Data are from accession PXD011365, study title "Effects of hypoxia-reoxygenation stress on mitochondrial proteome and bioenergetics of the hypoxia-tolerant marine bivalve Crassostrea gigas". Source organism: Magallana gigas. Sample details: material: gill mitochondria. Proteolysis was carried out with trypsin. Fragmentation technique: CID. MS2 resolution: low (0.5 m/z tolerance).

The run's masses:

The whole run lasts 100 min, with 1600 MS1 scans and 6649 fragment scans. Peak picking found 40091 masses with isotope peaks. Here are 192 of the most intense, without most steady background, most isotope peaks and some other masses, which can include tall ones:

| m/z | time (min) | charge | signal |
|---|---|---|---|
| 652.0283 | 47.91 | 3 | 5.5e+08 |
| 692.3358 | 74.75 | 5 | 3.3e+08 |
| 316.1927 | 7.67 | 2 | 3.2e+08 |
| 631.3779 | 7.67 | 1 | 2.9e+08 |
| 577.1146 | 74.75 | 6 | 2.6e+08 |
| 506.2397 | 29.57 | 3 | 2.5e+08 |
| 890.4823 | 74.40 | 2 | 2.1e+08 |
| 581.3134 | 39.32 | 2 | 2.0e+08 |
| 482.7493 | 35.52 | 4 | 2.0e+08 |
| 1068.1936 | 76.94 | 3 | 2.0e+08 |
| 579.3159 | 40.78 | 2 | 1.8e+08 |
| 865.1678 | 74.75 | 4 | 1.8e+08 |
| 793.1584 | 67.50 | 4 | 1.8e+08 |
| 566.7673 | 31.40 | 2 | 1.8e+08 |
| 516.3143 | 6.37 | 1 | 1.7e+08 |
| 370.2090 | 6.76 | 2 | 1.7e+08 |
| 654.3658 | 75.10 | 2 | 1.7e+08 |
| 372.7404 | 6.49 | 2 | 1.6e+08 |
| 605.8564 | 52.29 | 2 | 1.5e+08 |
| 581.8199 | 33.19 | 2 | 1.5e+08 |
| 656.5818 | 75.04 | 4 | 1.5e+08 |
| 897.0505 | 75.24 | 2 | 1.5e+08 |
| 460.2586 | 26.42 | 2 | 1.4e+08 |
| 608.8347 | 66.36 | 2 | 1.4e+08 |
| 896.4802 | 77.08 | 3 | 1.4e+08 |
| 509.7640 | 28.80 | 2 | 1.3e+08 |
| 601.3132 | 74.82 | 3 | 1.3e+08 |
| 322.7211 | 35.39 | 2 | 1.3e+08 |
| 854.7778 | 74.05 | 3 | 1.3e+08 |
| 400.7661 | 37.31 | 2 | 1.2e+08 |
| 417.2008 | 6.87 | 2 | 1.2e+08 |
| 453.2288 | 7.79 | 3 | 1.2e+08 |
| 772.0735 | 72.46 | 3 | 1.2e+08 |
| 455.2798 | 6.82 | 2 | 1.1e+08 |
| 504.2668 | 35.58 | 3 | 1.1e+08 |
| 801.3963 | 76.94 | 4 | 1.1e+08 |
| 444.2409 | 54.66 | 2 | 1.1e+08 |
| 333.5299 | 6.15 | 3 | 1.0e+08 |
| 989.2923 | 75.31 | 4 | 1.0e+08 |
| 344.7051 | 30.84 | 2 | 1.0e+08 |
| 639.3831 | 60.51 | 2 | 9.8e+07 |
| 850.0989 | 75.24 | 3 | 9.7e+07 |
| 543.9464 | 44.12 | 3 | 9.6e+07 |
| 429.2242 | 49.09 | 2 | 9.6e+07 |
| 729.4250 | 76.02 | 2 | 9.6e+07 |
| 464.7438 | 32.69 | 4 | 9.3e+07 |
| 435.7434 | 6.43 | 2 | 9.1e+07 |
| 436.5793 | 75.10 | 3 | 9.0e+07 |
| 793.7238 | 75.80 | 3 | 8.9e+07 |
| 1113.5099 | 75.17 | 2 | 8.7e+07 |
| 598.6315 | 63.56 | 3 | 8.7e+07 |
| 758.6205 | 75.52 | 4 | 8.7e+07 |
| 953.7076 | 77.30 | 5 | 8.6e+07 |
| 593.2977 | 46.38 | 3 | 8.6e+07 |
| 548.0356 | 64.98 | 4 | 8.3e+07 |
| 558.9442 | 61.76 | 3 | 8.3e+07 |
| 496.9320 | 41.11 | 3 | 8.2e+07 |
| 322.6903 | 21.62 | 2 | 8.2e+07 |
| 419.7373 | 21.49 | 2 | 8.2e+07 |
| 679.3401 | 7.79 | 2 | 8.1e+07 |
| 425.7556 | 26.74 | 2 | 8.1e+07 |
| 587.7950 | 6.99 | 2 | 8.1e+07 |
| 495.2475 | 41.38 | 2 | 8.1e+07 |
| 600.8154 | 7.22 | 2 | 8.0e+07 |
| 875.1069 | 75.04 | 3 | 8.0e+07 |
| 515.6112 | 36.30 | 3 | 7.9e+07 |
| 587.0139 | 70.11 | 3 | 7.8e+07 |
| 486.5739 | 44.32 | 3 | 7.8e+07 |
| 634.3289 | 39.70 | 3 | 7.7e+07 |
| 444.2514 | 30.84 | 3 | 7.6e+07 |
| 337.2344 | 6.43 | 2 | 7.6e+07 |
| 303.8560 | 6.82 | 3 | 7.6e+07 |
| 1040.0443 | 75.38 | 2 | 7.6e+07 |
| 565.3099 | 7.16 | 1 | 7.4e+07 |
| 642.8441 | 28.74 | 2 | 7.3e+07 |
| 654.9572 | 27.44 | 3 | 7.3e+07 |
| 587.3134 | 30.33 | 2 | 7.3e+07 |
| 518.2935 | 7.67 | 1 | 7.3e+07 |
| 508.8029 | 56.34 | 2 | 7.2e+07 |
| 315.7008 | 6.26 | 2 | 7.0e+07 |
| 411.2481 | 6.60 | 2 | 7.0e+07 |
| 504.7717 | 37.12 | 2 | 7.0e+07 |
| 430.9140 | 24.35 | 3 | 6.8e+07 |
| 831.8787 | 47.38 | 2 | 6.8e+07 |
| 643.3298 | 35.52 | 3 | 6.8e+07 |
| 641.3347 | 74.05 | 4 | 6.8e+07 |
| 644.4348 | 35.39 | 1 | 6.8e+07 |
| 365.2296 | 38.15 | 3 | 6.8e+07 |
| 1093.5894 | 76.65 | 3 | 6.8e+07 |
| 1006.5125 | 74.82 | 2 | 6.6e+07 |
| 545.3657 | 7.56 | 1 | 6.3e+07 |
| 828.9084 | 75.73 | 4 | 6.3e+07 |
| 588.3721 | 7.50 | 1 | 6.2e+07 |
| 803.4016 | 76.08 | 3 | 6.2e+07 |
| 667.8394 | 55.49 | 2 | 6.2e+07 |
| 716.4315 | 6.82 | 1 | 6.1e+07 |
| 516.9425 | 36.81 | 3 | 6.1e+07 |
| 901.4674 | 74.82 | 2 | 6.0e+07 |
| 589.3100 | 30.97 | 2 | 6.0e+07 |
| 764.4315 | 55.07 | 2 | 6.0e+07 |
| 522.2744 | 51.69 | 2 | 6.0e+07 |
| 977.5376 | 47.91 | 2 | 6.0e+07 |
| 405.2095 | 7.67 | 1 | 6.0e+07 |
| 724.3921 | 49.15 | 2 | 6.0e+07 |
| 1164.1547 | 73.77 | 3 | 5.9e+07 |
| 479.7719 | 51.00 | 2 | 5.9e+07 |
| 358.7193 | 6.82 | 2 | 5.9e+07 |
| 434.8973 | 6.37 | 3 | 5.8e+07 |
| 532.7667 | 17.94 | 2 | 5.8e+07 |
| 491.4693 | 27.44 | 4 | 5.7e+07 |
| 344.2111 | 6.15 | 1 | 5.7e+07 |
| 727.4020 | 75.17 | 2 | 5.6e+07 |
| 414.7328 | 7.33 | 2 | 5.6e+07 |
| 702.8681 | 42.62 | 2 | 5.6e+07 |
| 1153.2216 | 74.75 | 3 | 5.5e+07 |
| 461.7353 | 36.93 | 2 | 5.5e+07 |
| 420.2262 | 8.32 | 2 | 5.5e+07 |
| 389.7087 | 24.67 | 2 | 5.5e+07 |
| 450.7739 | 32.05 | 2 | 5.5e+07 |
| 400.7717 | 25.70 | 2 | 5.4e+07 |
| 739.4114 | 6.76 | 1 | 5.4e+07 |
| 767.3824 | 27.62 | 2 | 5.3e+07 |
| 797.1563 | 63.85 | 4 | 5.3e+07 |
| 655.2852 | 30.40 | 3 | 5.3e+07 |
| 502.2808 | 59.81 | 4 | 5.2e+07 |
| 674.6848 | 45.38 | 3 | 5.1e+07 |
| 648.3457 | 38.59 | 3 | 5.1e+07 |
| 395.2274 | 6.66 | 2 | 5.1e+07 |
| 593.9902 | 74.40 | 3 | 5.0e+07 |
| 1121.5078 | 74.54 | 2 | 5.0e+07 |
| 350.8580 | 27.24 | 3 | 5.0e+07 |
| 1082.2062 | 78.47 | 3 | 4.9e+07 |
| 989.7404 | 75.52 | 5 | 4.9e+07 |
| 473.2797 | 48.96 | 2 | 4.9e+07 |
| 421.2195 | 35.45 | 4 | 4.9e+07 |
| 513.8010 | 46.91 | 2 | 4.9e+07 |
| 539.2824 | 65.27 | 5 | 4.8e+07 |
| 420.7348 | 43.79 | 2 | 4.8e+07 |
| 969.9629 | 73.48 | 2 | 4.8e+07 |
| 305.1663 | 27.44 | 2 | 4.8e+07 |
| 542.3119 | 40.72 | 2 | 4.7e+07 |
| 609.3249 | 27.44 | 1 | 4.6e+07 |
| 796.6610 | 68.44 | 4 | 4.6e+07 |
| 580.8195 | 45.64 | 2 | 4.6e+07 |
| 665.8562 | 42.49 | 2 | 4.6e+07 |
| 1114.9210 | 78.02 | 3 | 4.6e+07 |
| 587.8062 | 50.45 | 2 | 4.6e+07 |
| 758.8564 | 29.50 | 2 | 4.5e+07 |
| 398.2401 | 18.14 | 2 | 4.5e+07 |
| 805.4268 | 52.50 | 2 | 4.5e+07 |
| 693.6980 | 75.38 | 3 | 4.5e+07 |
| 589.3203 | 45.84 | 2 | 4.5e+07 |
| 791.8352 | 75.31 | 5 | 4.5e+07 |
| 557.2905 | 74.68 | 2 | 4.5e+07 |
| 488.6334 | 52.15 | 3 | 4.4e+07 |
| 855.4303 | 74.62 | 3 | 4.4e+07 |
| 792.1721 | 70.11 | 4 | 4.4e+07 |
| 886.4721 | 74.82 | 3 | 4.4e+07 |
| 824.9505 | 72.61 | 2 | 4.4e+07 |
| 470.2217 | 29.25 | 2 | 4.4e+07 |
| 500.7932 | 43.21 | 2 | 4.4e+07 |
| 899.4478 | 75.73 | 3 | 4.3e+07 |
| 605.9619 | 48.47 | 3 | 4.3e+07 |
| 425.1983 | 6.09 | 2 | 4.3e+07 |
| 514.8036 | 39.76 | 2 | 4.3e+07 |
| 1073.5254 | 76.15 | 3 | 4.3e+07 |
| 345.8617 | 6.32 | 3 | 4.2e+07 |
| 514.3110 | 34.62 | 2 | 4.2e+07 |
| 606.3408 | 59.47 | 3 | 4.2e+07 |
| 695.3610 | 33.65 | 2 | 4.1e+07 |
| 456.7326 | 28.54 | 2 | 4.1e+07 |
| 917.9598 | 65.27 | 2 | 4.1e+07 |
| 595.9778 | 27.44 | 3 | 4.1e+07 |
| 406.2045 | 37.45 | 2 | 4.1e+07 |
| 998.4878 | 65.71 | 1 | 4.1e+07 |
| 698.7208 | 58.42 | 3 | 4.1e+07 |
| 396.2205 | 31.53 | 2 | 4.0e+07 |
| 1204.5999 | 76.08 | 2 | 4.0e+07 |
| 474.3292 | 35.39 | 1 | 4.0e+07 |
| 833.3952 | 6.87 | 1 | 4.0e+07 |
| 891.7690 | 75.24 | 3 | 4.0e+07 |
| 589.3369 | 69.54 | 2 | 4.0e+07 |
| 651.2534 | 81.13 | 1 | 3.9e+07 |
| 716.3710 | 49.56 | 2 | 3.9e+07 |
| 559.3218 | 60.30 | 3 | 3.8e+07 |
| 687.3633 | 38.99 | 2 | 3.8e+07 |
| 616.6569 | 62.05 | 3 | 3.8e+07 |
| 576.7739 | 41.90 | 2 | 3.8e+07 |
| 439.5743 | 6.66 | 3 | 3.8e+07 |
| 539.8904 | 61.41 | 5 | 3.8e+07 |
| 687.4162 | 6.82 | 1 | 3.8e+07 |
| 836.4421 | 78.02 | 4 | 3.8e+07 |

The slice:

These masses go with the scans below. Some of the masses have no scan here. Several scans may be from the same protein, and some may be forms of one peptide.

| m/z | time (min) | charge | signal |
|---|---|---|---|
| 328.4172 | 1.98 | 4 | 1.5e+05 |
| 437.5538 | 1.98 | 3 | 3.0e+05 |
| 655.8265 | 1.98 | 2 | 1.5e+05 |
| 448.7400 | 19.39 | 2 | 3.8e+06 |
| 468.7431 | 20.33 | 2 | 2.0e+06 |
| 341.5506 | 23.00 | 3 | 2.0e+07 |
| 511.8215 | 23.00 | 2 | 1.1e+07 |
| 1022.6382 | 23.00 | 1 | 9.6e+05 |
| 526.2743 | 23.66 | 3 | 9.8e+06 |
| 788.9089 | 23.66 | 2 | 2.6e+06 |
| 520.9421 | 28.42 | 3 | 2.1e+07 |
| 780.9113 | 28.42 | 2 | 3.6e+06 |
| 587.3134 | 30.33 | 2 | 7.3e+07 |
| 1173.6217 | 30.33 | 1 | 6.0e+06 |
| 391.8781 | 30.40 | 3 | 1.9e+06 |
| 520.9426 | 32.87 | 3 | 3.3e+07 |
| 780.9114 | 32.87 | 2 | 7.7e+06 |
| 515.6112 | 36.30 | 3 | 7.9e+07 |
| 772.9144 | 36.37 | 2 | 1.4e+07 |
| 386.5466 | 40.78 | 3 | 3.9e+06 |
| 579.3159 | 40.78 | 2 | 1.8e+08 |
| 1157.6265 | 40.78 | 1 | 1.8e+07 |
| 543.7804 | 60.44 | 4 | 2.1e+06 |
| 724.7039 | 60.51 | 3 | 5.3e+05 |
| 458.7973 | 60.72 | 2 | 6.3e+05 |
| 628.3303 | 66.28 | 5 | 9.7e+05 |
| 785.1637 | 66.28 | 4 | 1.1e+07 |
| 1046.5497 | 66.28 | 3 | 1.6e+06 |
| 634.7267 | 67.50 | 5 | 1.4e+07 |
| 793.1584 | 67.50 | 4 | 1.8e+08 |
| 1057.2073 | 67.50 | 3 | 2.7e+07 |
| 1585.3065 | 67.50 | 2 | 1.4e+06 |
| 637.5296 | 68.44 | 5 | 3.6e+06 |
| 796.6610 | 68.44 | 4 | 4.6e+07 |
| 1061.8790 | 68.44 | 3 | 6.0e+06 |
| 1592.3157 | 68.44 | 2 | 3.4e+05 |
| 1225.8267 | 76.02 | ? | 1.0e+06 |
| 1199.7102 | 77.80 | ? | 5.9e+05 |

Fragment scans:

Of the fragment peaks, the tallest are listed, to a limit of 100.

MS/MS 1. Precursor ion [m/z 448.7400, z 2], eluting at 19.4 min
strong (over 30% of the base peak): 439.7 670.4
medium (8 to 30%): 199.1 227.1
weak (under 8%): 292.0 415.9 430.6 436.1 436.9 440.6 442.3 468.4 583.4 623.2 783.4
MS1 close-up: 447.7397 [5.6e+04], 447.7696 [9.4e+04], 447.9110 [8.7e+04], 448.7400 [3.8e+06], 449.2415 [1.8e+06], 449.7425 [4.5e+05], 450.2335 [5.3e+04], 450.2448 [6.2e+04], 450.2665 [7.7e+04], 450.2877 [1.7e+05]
Proposed peptide: IISDYSAK 50%; alternatively ILSDYSAK 50%
Protein: Tripartite motif-containing protein 2 (A0A8W8KA53, Magallana gigas)
Explained peaks, taking the likeliest candidate:
  199.1 a2
  227.1 b2
  439.7 precursor-H2O^2+
  670.4 y6
  783.4 y7

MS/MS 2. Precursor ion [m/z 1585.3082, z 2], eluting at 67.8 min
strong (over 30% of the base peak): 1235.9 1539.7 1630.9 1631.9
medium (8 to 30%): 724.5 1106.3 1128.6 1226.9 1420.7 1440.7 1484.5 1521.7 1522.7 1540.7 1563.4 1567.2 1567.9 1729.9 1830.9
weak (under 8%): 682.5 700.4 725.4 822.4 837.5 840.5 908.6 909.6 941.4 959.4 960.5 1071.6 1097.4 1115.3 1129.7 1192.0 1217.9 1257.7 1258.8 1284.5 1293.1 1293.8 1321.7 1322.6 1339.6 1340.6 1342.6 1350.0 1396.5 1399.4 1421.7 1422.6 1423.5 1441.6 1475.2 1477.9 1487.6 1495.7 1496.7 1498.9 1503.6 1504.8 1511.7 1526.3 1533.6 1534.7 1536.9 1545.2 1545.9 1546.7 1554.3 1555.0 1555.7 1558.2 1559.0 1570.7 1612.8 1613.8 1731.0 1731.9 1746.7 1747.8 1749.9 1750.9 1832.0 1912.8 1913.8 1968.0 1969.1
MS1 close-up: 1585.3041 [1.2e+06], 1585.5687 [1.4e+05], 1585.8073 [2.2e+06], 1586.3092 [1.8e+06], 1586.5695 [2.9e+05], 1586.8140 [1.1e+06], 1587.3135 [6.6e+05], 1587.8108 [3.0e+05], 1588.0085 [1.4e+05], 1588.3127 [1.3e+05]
Proposed peptide: TTGIVLDSGDGVSHTVPIYEGYALPHAIMR 99%
Protein: Actin (O17320, Magallana gigas)
Explained peaks:
  700.4 b7
  724.5 y6
  725.4 y6 iso1
  837.5 y7
  908.6 y8
  909.6 y8 iso1
  959.4 b10
  960.5 b10 iso1
  1071.6 y9
  1106.3 y20^2+
  1128.6 y10
  1129.7 y10 iso1
  1235.9 y23^2+
  1257.7 y11
  1258.8 y11 iso1
  1293.1 y24^2+
  1321.7 b14-H2O
  1322.6 b14-H2O iso1
  1339.6 b14
  1340.6 b14 iso1
  1420.7 y12
  1421.7 y12 iso1
  1440.7 b15
  1441.6 b15 iso1
  1475.2 y28-H2O^2+
  1484.5 y28^2+
  1511.7 a16
  1521.7 b16-H2O
  1522.7 b16-H2O iso1
  1539.7 b16
  1540.7 b16 iso1
  1613.8 y14-NH3
  1630.9 y14
  1631.9 y14 iso1
  1729.9 y15
  1731.0 y15 iso1
  1749.9 b18
  1750.9 b18 iso1
  1830.9 y16
  1832.0 y16 iso1
  1912.8 b19
  1913.8 b19 iso1
  1968.0 y17
  1969.1 y17 iso1

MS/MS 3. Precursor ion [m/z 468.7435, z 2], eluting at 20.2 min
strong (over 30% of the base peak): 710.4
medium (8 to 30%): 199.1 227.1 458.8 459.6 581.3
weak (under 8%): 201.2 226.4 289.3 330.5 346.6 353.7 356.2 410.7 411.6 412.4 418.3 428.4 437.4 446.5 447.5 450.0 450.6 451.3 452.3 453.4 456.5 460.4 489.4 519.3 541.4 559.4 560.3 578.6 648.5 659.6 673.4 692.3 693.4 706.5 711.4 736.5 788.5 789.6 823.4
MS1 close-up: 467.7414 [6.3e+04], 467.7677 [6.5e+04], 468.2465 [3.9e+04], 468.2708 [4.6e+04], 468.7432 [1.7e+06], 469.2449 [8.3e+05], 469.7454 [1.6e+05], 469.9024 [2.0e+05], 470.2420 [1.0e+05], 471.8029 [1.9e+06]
Proposed peptide: IIEYENR 99%
Protein: Calcium-binding atopy-related autoantigen 1 (CGI_10026057, K1PZM6, Magallana gigas)
Explained peaks:
  199.1 a2
  227.1 b2
  289.3 y2
  356.2 b3
  418.3 y3
  459.6 precursor-H2O^2+
  581.3 y4
  692.3 y5-H2O
  710.4 y5
  711.4 y5 iso1
  823.4 y6

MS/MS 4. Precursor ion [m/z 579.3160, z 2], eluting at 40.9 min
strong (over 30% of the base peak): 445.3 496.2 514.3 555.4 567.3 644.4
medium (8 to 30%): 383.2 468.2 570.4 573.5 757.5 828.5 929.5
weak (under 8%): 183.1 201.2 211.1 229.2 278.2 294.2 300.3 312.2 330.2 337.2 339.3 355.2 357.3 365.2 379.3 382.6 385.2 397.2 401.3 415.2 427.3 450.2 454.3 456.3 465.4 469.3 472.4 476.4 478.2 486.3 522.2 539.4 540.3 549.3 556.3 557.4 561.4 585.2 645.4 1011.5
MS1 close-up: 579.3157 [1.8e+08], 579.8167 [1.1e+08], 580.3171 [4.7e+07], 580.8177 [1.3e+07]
Proposed peptide: EVTALAPPTMK 99%
Protein: Actin (O17320, Magallana gigas)
Explained peaks:
  201.2 a2
  229.2 b2
  278.2 y2
  312.2 b3-H2O
  379.3 y3
  383.2 b4-H2O
  401.3 b4
  465.4 y9^2+
  476.4 y4
  486.3 a5
  514.3 b5
  555.4 y5-H2O
  557.4 a6
  567.3 b6-H2O
  570.4 precursor-H2O^2+
  573.5 y5
  644.4 y6
  645.4 y6 iso1
  757.5 y7
  828.5 y8
  929.5 y9
  1011.5 b10

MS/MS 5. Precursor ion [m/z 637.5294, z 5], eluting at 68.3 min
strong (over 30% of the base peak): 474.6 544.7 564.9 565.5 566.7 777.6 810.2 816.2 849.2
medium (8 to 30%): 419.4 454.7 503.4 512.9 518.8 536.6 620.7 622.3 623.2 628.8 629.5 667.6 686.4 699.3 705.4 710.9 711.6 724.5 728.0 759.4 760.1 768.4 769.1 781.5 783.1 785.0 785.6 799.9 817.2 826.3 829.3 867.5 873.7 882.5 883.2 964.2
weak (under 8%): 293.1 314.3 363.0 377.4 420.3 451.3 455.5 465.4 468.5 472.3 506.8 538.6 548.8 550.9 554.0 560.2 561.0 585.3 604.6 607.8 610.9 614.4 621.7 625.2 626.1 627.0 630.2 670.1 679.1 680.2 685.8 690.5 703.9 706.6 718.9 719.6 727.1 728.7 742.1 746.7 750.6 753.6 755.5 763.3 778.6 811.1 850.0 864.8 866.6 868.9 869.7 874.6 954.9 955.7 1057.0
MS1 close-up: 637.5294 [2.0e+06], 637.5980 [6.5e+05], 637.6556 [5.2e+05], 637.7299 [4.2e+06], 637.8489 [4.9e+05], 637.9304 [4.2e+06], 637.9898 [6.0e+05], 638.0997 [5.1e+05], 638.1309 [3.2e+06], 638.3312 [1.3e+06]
Proposed peptide: TTGIVLDSGDGVTHTVPIYEGYALPHAIMR 99%
Protein: a variant or close relative of Actin (O17320, Magallana gigas)
Explained peaks:
  419.4 y3 or y7^2+
  454.7 y8^2+
  564.9 y10^2+
  585.3 b6
  629.5 y11^2+
  710.9 y12^2+
  724.5 y6
  728.0 b15^2+
  768.4 b16-H2O^2+
  777.6 b16^2+
  799.9 y22^3+
  816.2 y14^2+
  873.7 b18-H2O^2+
  882.5 b18^2+
  964.2 b19^2+

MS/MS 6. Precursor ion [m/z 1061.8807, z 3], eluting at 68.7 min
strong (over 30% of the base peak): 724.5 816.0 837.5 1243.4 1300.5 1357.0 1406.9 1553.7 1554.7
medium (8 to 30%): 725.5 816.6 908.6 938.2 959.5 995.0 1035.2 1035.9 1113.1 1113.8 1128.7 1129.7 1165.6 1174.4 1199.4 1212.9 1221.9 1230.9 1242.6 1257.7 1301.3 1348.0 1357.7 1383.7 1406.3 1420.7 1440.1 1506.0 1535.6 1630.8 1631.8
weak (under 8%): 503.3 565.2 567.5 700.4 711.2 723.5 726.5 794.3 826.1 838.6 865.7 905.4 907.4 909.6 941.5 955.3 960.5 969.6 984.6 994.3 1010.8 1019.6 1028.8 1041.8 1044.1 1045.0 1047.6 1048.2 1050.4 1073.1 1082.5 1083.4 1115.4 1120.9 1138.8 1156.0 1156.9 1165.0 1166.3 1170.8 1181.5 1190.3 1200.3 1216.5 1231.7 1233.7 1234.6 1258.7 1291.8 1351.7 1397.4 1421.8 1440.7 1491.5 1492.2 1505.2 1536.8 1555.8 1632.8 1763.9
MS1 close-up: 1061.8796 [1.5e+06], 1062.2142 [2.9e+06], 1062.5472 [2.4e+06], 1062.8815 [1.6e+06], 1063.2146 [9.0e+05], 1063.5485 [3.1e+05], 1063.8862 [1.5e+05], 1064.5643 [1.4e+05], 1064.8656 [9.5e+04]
Proposed peptide: TTGIVLDSGDGVTHTVPIYEGYALPHAIMR 99%
Protein: a variant or close relative of Actin (O17320, Magallana gigas)
Explained peaks:
  567.5 b6-H2O
  700.4 b7
  724.5 y6
  725.5 y6 iso1
  816.0 y14^2+
  826.1 b17^2+
  837.5 y7
  838.6 y7 iso1
  865.7 y15^2+
  908.6 y8
  909.6 y8 iso1
  938.2 y26^3+
  941.5 b10-H2O
  959.5 b10
  960.5 b10 iso1
  984.6 y17^2+
  1035.2 y18^2+
  1113.1 y20^2+
  1128.7 y10
  1129.7 y10 iso1
  1138.8 b22^2+
  1170.8 y21^2+
  1174.4 b23^2+
  1199.4 y22^2+
  1221.9 b24-H2O^2+
  1230.9 b24^2+
  1242.6 y23^2+
  1257.7 y11
  1258.7 y11 iso1
  1300.5 y24^2+
  1348.0 b26^2+ or y25-H2O^2+
  1357.0 y25^2+
  1406.3 y26^2+
  1420.7 y12
  1421.8 y12 iso1
  1440.1 b28^2+
  1491.5 y28^2+
  1553.7 b16
  1554.7 b16 iso1
  1630.8 y14
  1631.8 y14 iso1

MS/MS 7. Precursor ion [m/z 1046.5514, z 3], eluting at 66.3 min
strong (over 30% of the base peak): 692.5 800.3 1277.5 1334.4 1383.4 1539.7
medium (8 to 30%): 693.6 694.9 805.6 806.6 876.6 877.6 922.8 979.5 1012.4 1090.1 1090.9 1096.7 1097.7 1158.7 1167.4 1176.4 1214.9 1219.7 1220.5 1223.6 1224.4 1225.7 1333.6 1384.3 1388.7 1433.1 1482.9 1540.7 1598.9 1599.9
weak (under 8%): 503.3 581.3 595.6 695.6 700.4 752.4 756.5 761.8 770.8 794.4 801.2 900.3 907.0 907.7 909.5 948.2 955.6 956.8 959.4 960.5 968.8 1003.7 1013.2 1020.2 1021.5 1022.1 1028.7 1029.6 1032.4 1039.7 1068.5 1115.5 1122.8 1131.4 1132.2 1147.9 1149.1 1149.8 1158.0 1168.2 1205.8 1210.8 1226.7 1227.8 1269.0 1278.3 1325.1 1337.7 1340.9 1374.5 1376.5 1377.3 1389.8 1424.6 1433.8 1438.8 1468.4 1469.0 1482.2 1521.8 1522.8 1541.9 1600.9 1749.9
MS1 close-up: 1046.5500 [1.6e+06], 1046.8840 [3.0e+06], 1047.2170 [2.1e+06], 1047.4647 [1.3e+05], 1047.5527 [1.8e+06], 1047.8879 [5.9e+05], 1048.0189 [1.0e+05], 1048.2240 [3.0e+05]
Proposed peptide: TTGIVLDSGDGVSHTVPIYEGYALPHAIVR 99%
Protein: a variant or close relative of Actin (O17320, Magallana gigas)
Explained peaks:
  692.5 y6
  693.6 y6 iso1
  694.9 y12^2+
  700.4 b7
  800.3 y14^2+
  805.6 y7
  806.6 y7 iso1
  876.6 y8
  877.6 y8 iso1
  922.8 y26^3+
  968.8 y17^2+
  979.5 y28^3+
  1012.4 y18^2+ or b20-H2O^2+
  1039.7 y9
  1090.1 y20^2+
  1096.7 y10
  1097.7 y10 iso1
  1167.4 b23^2+ or y22-H2O^2+
  1176.4 y22^2+
  1214.9 b24-H2O^2+
  1219.7 y23^2+
  1223.6 b24^2+
  1225.7 y11
  1226.7 y11 iso1
  1277.5 y24^2+
  1333.6 y25^2+
  1340.9 b26^2+
  1383.4 y26^2+
  1388.7 y12
  1389.8 y12 iso1
  1433.1 b28^2+
  1468.4 y28^2+
  1539.7 b16
  1540.7 b16 iso1
  1598.9 y14
  1599.9 y14 iso1

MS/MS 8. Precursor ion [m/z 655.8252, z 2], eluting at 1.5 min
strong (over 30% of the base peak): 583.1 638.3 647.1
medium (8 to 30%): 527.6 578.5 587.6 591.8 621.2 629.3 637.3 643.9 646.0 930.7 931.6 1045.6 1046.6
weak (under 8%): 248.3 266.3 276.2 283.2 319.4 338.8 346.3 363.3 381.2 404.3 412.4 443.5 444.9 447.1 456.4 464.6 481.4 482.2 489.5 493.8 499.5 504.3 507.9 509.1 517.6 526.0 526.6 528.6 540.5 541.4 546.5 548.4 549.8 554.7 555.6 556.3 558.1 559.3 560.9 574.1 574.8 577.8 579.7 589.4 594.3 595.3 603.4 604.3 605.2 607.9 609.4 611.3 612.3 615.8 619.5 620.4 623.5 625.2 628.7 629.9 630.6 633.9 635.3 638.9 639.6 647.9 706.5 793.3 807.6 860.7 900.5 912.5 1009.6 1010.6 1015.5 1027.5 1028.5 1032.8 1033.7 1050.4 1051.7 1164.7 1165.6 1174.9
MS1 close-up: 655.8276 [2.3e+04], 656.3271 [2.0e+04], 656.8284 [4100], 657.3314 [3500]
Proposed peptide: HKDHSTTGSVNK 99%
Protein: Calcium-binding atopy-related autoantigen 1 (CGI_10026057, K1PZM6, Magallana gigas)
Explained peaks:
  248.3 b2-H2O
  266.3 b2
  363.3 b3-H2O
  381.2 b3
  578.5 y11-H2O^2+
  583.1 b11^2+
  587.6 y11^2+
  647.1 precursor-H2O^2+
  793.3 y8
  807.6 b7
  930.7 y9
  931.6 y9 iso1
  1027.5 y10-H2O
  1028.5 y10-NH3
  1045.6 y10
  1046.6 y10 iso1
  1050.4 b10
  1164.7 b11
  1165.6 b11 iso1

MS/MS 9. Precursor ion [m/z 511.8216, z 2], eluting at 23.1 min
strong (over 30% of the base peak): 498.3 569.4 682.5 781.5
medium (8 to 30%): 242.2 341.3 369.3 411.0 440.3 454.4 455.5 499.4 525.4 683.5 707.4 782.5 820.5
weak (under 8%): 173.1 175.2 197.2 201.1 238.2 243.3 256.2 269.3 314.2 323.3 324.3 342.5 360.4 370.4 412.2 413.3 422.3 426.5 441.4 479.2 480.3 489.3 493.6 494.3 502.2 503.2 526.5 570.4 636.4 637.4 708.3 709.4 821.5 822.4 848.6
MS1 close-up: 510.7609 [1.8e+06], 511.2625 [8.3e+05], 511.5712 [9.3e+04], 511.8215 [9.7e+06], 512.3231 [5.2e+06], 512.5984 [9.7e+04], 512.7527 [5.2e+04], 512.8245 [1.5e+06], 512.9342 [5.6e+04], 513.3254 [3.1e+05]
Proposed peptide: IKVIAPPER 99%
Protein: Actin (O17320, Magallana gigas)
Explained peaks:
  175.2 y1
  242.2 b2
  323.3 b3-H2O
  341.3 b3
  426.5 a4
  454.4 b4
  498.3 y4
  499.4 y4 iso1
  525.4 b5
  526.5 b5 iso1
  569.4 y5
  570.4 y5 iso1
  682.5 y6
  683.5 y6 iso1
  781.5 y7
  782.5 y7 iso1
  848.6 b8

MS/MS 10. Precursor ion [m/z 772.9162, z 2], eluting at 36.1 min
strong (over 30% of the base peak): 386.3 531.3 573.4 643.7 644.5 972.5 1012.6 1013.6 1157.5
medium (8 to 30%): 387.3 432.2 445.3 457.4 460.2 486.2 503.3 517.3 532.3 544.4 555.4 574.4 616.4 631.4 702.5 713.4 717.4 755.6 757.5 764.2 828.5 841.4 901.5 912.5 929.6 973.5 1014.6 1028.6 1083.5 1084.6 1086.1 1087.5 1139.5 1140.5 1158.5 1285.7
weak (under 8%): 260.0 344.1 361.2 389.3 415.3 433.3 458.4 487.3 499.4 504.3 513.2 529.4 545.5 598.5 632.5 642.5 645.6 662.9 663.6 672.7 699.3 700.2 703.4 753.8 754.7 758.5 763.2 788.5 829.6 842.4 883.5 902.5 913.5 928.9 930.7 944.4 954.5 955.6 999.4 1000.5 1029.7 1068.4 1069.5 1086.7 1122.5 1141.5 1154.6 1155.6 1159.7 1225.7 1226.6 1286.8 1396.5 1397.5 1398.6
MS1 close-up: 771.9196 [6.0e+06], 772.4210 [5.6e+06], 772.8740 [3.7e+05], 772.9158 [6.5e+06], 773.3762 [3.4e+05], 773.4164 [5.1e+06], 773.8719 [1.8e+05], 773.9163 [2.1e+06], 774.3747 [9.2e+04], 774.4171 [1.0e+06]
Against scan 4, this peptide measures about 387.20 Da heavier. Recurring here: scan 4's y5, y7, y8 and y9. Shifted by that mass: scan 4's b2 to 616.4 (b5 here), b4 to 788.5 (b7 here), b5 to 901.5 (b8 here).
Proposed peptide: MQKEVTALAPPTMK 99%
Protein: Actin (O17320, Magallana gigas)
Explained peaks:
  361.2 y3-H2O
  517.3 b4
  573.4 y5
  574.4 y5 iso1
  616.4 b5
  643.7 y12^2+
  699.3 b6-H2O
  700.2 b6-H2O iso1
  717.4 b6
  757.5 y7
  758.5 y7 iso1
  764.2 precursor-H2O^2+
  788.5 b7
  828.5 y8
  829.6 y8 iso1
  883.5 b8-H2O
  901.5 b8
  902.5 b8 iso1
  912.5 y9-NH3
  913.5 y9-NH3 iso1
  929.6 y9
  930.7 y9 iso1
  954.5 b9-H2O
  972.5 b9
  973.5 b9 iso1
  1028.6 y10
  1029.7 y10 iso1
  1157.5 y11
  1158.5 y11 iso1
  1285.7 y12
  1286.8 y12 iso1

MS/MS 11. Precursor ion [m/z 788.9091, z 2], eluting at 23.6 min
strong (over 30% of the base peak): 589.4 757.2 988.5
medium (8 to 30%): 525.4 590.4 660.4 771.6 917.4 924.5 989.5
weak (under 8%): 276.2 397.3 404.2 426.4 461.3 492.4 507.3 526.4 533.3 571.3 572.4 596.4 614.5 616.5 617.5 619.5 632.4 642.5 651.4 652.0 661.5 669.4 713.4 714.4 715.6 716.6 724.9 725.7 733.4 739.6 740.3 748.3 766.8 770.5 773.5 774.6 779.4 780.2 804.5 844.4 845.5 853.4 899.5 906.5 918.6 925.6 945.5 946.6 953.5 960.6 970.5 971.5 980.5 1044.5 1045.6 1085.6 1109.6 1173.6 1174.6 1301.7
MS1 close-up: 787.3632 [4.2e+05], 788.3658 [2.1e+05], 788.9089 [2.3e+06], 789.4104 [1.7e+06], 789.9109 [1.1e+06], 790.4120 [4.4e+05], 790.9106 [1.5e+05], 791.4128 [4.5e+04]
Proposed peptide: M[+15.9949]QKEVTALAPPTM[+15.9949]K 99%
Protein: Actin (O17320, Magallana gigas)
Explained peaks:
  533.3 b4
  571.3 y5-H2O
  572.4 y5-H2O iso1
  589.4 y5
  590.4 y5 iso1
  632.4 b5
  651.4 y12^2+
  660.4 y6
  661.5 y6 iso1
  733.4 b6
  773.5 y7
  774.6 y7 iso1
  844.4 y8
  845.5 y8 iso1
  917.4 b8
  918.6 b8 iso1
  945.5 y9
  946.6 y9 iso1
  970.5 b9-H2O
  988.5 b9
  989.5 b9 iso1
  1044.5 y10
  1045.6 y10 iso1
  1085.6 b10
  1173.6 y11
  1174.6 y11 iso1
  1301.7 y12

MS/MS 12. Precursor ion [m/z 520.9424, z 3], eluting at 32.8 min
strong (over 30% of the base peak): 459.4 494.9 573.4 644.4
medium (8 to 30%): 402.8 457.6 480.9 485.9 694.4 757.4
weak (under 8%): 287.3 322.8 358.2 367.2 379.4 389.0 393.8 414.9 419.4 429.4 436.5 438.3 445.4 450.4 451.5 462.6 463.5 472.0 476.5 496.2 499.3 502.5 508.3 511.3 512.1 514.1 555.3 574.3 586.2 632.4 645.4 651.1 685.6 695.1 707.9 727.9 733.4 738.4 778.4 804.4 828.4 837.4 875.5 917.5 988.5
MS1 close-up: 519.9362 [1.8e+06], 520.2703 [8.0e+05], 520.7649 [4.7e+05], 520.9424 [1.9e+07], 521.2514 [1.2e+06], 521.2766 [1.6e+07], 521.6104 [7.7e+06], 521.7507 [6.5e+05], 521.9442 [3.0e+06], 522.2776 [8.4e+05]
Compared with scan 11, this peptide measures about 16.00 Da lighter. Recurring here: that scan's b5, b6 and b8. Moved by the same mass: that scan's y5 to 573.4, y6 to 644.4, y7 to 757.4, y8 to 828.4.
Proposed peptide: M[+15.9949]QKEVTALAPPTMK 99%
Protein: Actin (O17320, Magallana gigas)
Explained peaks:
  287.3 y5^2+
  322.8 y6^2+
  367.2 b6^2+
  402.8 b7^2+
  414.9 y8^2+
  459.4 b8^2+
  485.9 b9-H2O^2+
  494.9 b9^2+
  573.4 y5
  574.3 y5 iso1
  632.4 b5
  644.4 y6
  645.4 y6 iso1
  733.4 b6
  757.4 y7
  804.4 b7
  828.4 y8
  917.5 b8

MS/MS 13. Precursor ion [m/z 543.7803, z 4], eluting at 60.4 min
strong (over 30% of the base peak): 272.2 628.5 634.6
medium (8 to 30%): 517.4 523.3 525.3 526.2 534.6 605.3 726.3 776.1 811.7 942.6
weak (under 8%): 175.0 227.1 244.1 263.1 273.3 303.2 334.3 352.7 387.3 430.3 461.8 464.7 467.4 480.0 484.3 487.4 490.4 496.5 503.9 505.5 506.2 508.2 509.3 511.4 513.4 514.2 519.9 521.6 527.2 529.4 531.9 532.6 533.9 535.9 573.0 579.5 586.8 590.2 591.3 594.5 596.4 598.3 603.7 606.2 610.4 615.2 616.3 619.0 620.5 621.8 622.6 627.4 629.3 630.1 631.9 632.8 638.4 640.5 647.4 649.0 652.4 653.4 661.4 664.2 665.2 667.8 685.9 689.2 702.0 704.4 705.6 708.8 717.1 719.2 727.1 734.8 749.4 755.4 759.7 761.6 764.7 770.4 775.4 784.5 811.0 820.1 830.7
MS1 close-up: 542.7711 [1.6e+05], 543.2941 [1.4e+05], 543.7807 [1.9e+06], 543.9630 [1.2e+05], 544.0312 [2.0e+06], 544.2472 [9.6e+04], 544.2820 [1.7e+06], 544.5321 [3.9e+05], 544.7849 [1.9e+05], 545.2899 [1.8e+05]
Proposed peptide: QLSDFDKKEYTLVAFDPR 99%
Protein: Valacyclovir hydrolase (CGI_10026309, K1PJE1, Magallana gigas)
Explained peaks:
  272.2 y2
  517.4 b13-H2O^3+ or y4-NH3
  523.3 b13^3+
  605.3 y5
  606.2 y5 iso1
  634.6 b16^3+
  704.4 y6
  726.3 b12-H2O^2+ or b12-NH3^2+
  784.5 b13^2+
  820.1 b14^2+

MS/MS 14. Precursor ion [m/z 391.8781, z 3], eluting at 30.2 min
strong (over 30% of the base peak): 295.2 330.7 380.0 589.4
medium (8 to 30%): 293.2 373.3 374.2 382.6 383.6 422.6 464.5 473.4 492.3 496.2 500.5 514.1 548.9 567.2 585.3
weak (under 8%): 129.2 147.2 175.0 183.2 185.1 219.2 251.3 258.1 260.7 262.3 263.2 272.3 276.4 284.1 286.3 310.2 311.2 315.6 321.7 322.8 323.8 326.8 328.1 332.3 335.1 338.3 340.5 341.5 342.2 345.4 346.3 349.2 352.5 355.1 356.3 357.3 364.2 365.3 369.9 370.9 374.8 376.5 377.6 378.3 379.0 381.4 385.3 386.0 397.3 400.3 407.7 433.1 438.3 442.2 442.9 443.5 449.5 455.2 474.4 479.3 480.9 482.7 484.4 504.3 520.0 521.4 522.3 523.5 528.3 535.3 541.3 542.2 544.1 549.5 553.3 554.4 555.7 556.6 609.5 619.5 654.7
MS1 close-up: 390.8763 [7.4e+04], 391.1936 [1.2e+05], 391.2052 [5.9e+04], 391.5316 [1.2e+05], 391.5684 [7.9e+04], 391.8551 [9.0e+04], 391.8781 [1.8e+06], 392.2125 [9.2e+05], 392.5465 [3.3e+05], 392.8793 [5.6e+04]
Against scan 4, the neutral mass is about 16.00 Da heavier. Shifted by that mass, divided by the ion's charge: that scan's y4 to 492.3, y5 to 589.4, y9^2+ to 473.4.
Proposed peptide: EVTALAPPTM[+15.9949]K 98%
Protein: Actin (O17320, Magallana gigas)
Explained peaks:
  147.2 y1
  293.2 b6^2+
  295.2 y5^2+
  330.7 y6^2+
  422.6 y8^2+
  464.5 y9-H2O^2+
  473.4 y9^2+
  492.3 y4
  585.3 b6
  589.4 y5

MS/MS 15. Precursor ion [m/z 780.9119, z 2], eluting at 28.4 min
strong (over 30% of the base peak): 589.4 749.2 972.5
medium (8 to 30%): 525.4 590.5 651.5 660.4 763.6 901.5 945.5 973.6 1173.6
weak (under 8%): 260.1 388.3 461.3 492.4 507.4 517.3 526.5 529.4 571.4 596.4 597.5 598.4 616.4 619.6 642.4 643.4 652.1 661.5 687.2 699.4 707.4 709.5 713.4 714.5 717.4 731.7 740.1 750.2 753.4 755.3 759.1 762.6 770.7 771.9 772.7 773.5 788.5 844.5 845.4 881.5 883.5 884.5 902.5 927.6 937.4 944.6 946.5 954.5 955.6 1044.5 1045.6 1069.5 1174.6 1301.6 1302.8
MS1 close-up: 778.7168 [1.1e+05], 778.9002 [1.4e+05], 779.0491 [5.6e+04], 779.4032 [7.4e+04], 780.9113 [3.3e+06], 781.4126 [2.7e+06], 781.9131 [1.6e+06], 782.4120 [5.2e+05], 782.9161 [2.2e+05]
Relative to scan 11, this peptide measures about 15.99 Da lighter. Shared peaks include that scan's y5, y6, y8, y9, y10, y11, y12 and y12^2+. Moved by the same mass: that scan's b4 to 517.3, b5 to 616.4, b6 to 717.4, b8 to 901.5, b9 to 972.5.
Proposed peptide: MQKEVTALAPPTM[+15.9949]K 99%
Protein: Actin (O17320, Magallana gigas)
Explained peaks:
  517.3 b4
  571.4 y5-H2O
  589.4 y5
  590.5 y5 iso1
  598.4 b5-H2O
  616.4 b5
  651.5 y12^2+
  660.4 y6
  661.5 y6 iso1
  717.4 b6
  771.9 precursor-H2O^2+
  844.5 y8
  845.4 y8 iso1
  883.5 b8-H2O
  901.5 b8
  902.5 b8 iso1
  945.5 y9
  946.5 y9 iso1
  954.5 b9-H2O
  972.5 b9
  973.6 b9 iso1
  1044.5 y10
  1045.6 y10 iso1
  1069.5 b10
  1173.6 y11
  1174.6 y11 iso1
  1301.6 y12
  1302.8 y12 iso1

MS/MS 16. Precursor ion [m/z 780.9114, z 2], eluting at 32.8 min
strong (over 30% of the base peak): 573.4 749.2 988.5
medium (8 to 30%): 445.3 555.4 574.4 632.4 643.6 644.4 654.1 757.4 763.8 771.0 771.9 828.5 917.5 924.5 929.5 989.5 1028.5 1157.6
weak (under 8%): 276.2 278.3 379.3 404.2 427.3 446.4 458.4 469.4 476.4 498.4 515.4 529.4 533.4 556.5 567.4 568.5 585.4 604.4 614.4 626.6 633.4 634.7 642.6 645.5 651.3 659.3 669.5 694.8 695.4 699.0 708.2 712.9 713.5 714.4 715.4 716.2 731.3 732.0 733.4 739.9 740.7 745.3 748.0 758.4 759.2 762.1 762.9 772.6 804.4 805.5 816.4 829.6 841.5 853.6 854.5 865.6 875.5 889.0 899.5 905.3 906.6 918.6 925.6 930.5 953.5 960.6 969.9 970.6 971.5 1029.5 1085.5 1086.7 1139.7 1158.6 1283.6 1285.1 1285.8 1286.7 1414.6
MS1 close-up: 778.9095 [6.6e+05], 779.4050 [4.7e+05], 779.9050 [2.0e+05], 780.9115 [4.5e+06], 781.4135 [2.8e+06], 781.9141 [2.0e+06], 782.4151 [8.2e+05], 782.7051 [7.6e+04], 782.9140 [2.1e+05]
Same neutral mass as scan 12, in a different charge state and at about the same time. The peaks in common include scan 12's b5, b6, b7, b8, y5, y6, y7 and y8.
Proposed peptide: M[+15.9949]QKEVTALAPPTMK 99%
Protein: Actin (O17320, Magallana gigas)
Explained peaks:
  276.2 b2
  278.3 y2
  404.2 b3
  533.4 b4
  573.4 y5
  574.4 y5 iso1
  614.4 b5-H2O
  632.4 b5
  633.4 b5 iso1
  643.6 y12^2+
  644.4 y6
  645.5 y6 iso1
  715.4 b6-H2O
  733.4 b6
  757.4 y7
  758.4 y7 iso1
  771.9 precursor-H2O^2+
  804.4 b7
  805.5 b7 iso1
  828.5 y8
  829.6 y8 iso1
  899.5 b8-H2O
  917.5 b8
  918.6 b8 iso1
  929.5 y9
  930.5 y9 iso1
  970.6 b9-H2O
  988.5 b9
  989.5 b9 iso1
  1028.5 y10
  1029.5 y10 iso1
  1085.5 b10
  1086.7 b10 iso1
  1157.6 y11
  1158.6 y11 iso1
  1283.6 b12
  1285.8 y12
  1286.7 y12 iso1

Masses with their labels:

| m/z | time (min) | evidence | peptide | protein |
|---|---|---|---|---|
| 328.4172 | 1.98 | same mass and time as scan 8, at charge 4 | HKDHSTTGSVNK | Calcium-binding atopy-related autoantigen 1 (K1PZM6) |
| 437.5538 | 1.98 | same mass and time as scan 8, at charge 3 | HKDHSTTGSVNK | Calcium-binding atopy-related autoantigen 1 (K1PZM6) |
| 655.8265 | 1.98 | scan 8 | HKDHSTTGSVNK | Calcium-binding atopy-related autoantigen 1 (K1PZM6) |
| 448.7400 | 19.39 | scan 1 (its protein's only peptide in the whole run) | IISDYSAK (I or L uncertain) | Tripartite motif-containing protein 2 (A0A8W8KA53) (rests on one peptide) |
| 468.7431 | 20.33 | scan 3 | IIEYENR | Calcium-binding atopy-related autoantigen 1 (K1PZM6) |
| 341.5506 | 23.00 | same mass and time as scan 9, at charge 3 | IKVIAPPER | Actin (O17320) |
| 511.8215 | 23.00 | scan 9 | IKVIAPPER | Actin (O17320) |
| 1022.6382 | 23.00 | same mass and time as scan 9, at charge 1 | IKVIAPPER | Actin (O17320) |
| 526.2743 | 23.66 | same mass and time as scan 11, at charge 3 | M[+15.9949]QKEVTALAPPTM[+15.9949]K | Actin (O17320) |
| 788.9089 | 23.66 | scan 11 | M[+15.9949]QKEVTALAPPTM[+15.9949]K | Actin (O17320) |
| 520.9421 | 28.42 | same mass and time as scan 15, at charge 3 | MQKEVTALAPPTM[+15.9949]K | Actin (O17320) |
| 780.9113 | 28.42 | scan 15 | MQKEVTALAPPTM[+15.9949]K | Actin (O17320) |
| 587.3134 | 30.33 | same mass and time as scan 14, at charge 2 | EVTALAPPTM[+15.9949]K | Actin (O17320) |
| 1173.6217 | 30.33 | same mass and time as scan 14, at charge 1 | EVTALAPPTM[+15.9949]K | Actin (O17320) |
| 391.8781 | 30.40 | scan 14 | EVTALAPPTM[+15.9949]K | Actin (O17320) |
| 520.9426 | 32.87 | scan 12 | M[+15.9949]QKEVTALAPPTMK | Actin (O17320) |
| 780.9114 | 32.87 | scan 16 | M[+15.9949]QKEVTALAPPTMK | Actin (O17320) |
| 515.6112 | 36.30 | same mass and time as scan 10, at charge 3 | MQKEVTALAPPTMK | Actin (O17320) |
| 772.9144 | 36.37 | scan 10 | MQKEVTALAPPTMK | Actin (O17320) |
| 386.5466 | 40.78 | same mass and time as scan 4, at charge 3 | EVTALAPPTMK | Actin (O17320) |
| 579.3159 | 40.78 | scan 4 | EVTALAPPTMK | Actin (O17320) |
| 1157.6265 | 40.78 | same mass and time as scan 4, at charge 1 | EVTALAPPTMK | Actin (O17320) |
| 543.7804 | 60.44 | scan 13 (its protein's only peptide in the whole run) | QLSDFDKKEYTLVAFDPR | Valacyclovir hydrolase (K1PJE1) (rests on one peptide) |
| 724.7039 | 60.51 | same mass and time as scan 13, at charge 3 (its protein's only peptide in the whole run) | QLSDFDKKEYTLVAFDPR | Valacyclovir hydrolase (K1PJE1) (rests on one peptide) |
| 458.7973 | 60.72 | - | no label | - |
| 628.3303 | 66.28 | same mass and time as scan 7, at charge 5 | TTGIVLDSGDGVSHTVPIYEGYALPHAIVR | a variant or close relative of Actin (O17320) |
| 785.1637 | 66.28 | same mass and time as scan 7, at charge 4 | TTGIVLDSGDGVSHTVPIYEGYALPHAIVR | a variant or close relative of Actin (O17320) |
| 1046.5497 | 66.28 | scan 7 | TTGIVLDSGDGVSHTVPIYEGYALPHAIVR | a variant or close relative of Actin (O17320) |
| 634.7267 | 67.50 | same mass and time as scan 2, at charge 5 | TTGIVLDSGDGVSHTVPIYEGYALPHAIMR | Actin (O17320) |
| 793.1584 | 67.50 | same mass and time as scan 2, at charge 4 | TTGIVLDSGDGVSHTVPIYEGYALPHAIMR | Actin (O17320) |
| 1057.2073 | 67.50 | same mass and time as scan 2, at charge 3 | TTGIVLDSGDGVSHTVPIYEGYALPHAIMR | Actin (O17320) |
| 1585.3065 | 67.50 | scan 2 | TTGIVLDSGDGVSHTVPIYEGYALPHAIMR | Actin (O17320) |
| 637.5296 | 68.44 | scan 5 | TTGIVLDSGDGVTHTVPIYEGYALPHAIMR | a variant or close relative of Actin (O17320) |
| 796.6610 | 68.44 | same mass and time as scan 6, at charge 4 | TTGIVLDSGDGVTHTVPIYEGYALPHAIMR | a variant or close relative of Actin (O17320) |
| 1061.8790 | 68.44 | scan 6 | TTGIVLDSGDGVTHTVPIYEGYALPHAIMR | a variant or close relative of Actin (O17320) |
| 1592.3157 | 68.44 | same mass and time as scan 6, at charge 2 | TTGIVLDSGDGVTHTVPIYEGYALPHAIMR | a variant or close relative of Actin (O17320) |
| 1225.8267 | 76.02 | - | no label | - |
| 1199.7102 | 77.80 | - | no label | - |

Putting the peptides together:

- Scans 2, 4, 5, 6, 7, 9, 10, 11, 12, 14, 15 and 16: 6 peptides of Actin (O17320, Magallana gigas) or of its close relatives.
- Scans 3 and 8: 2 peptides of Calcium-binding atopy-related autoantigen 1 (CGI_10026057, K1PZM6, Magallana gigas). These scans cover residues 214-220 and 355-366 of its 571 residues.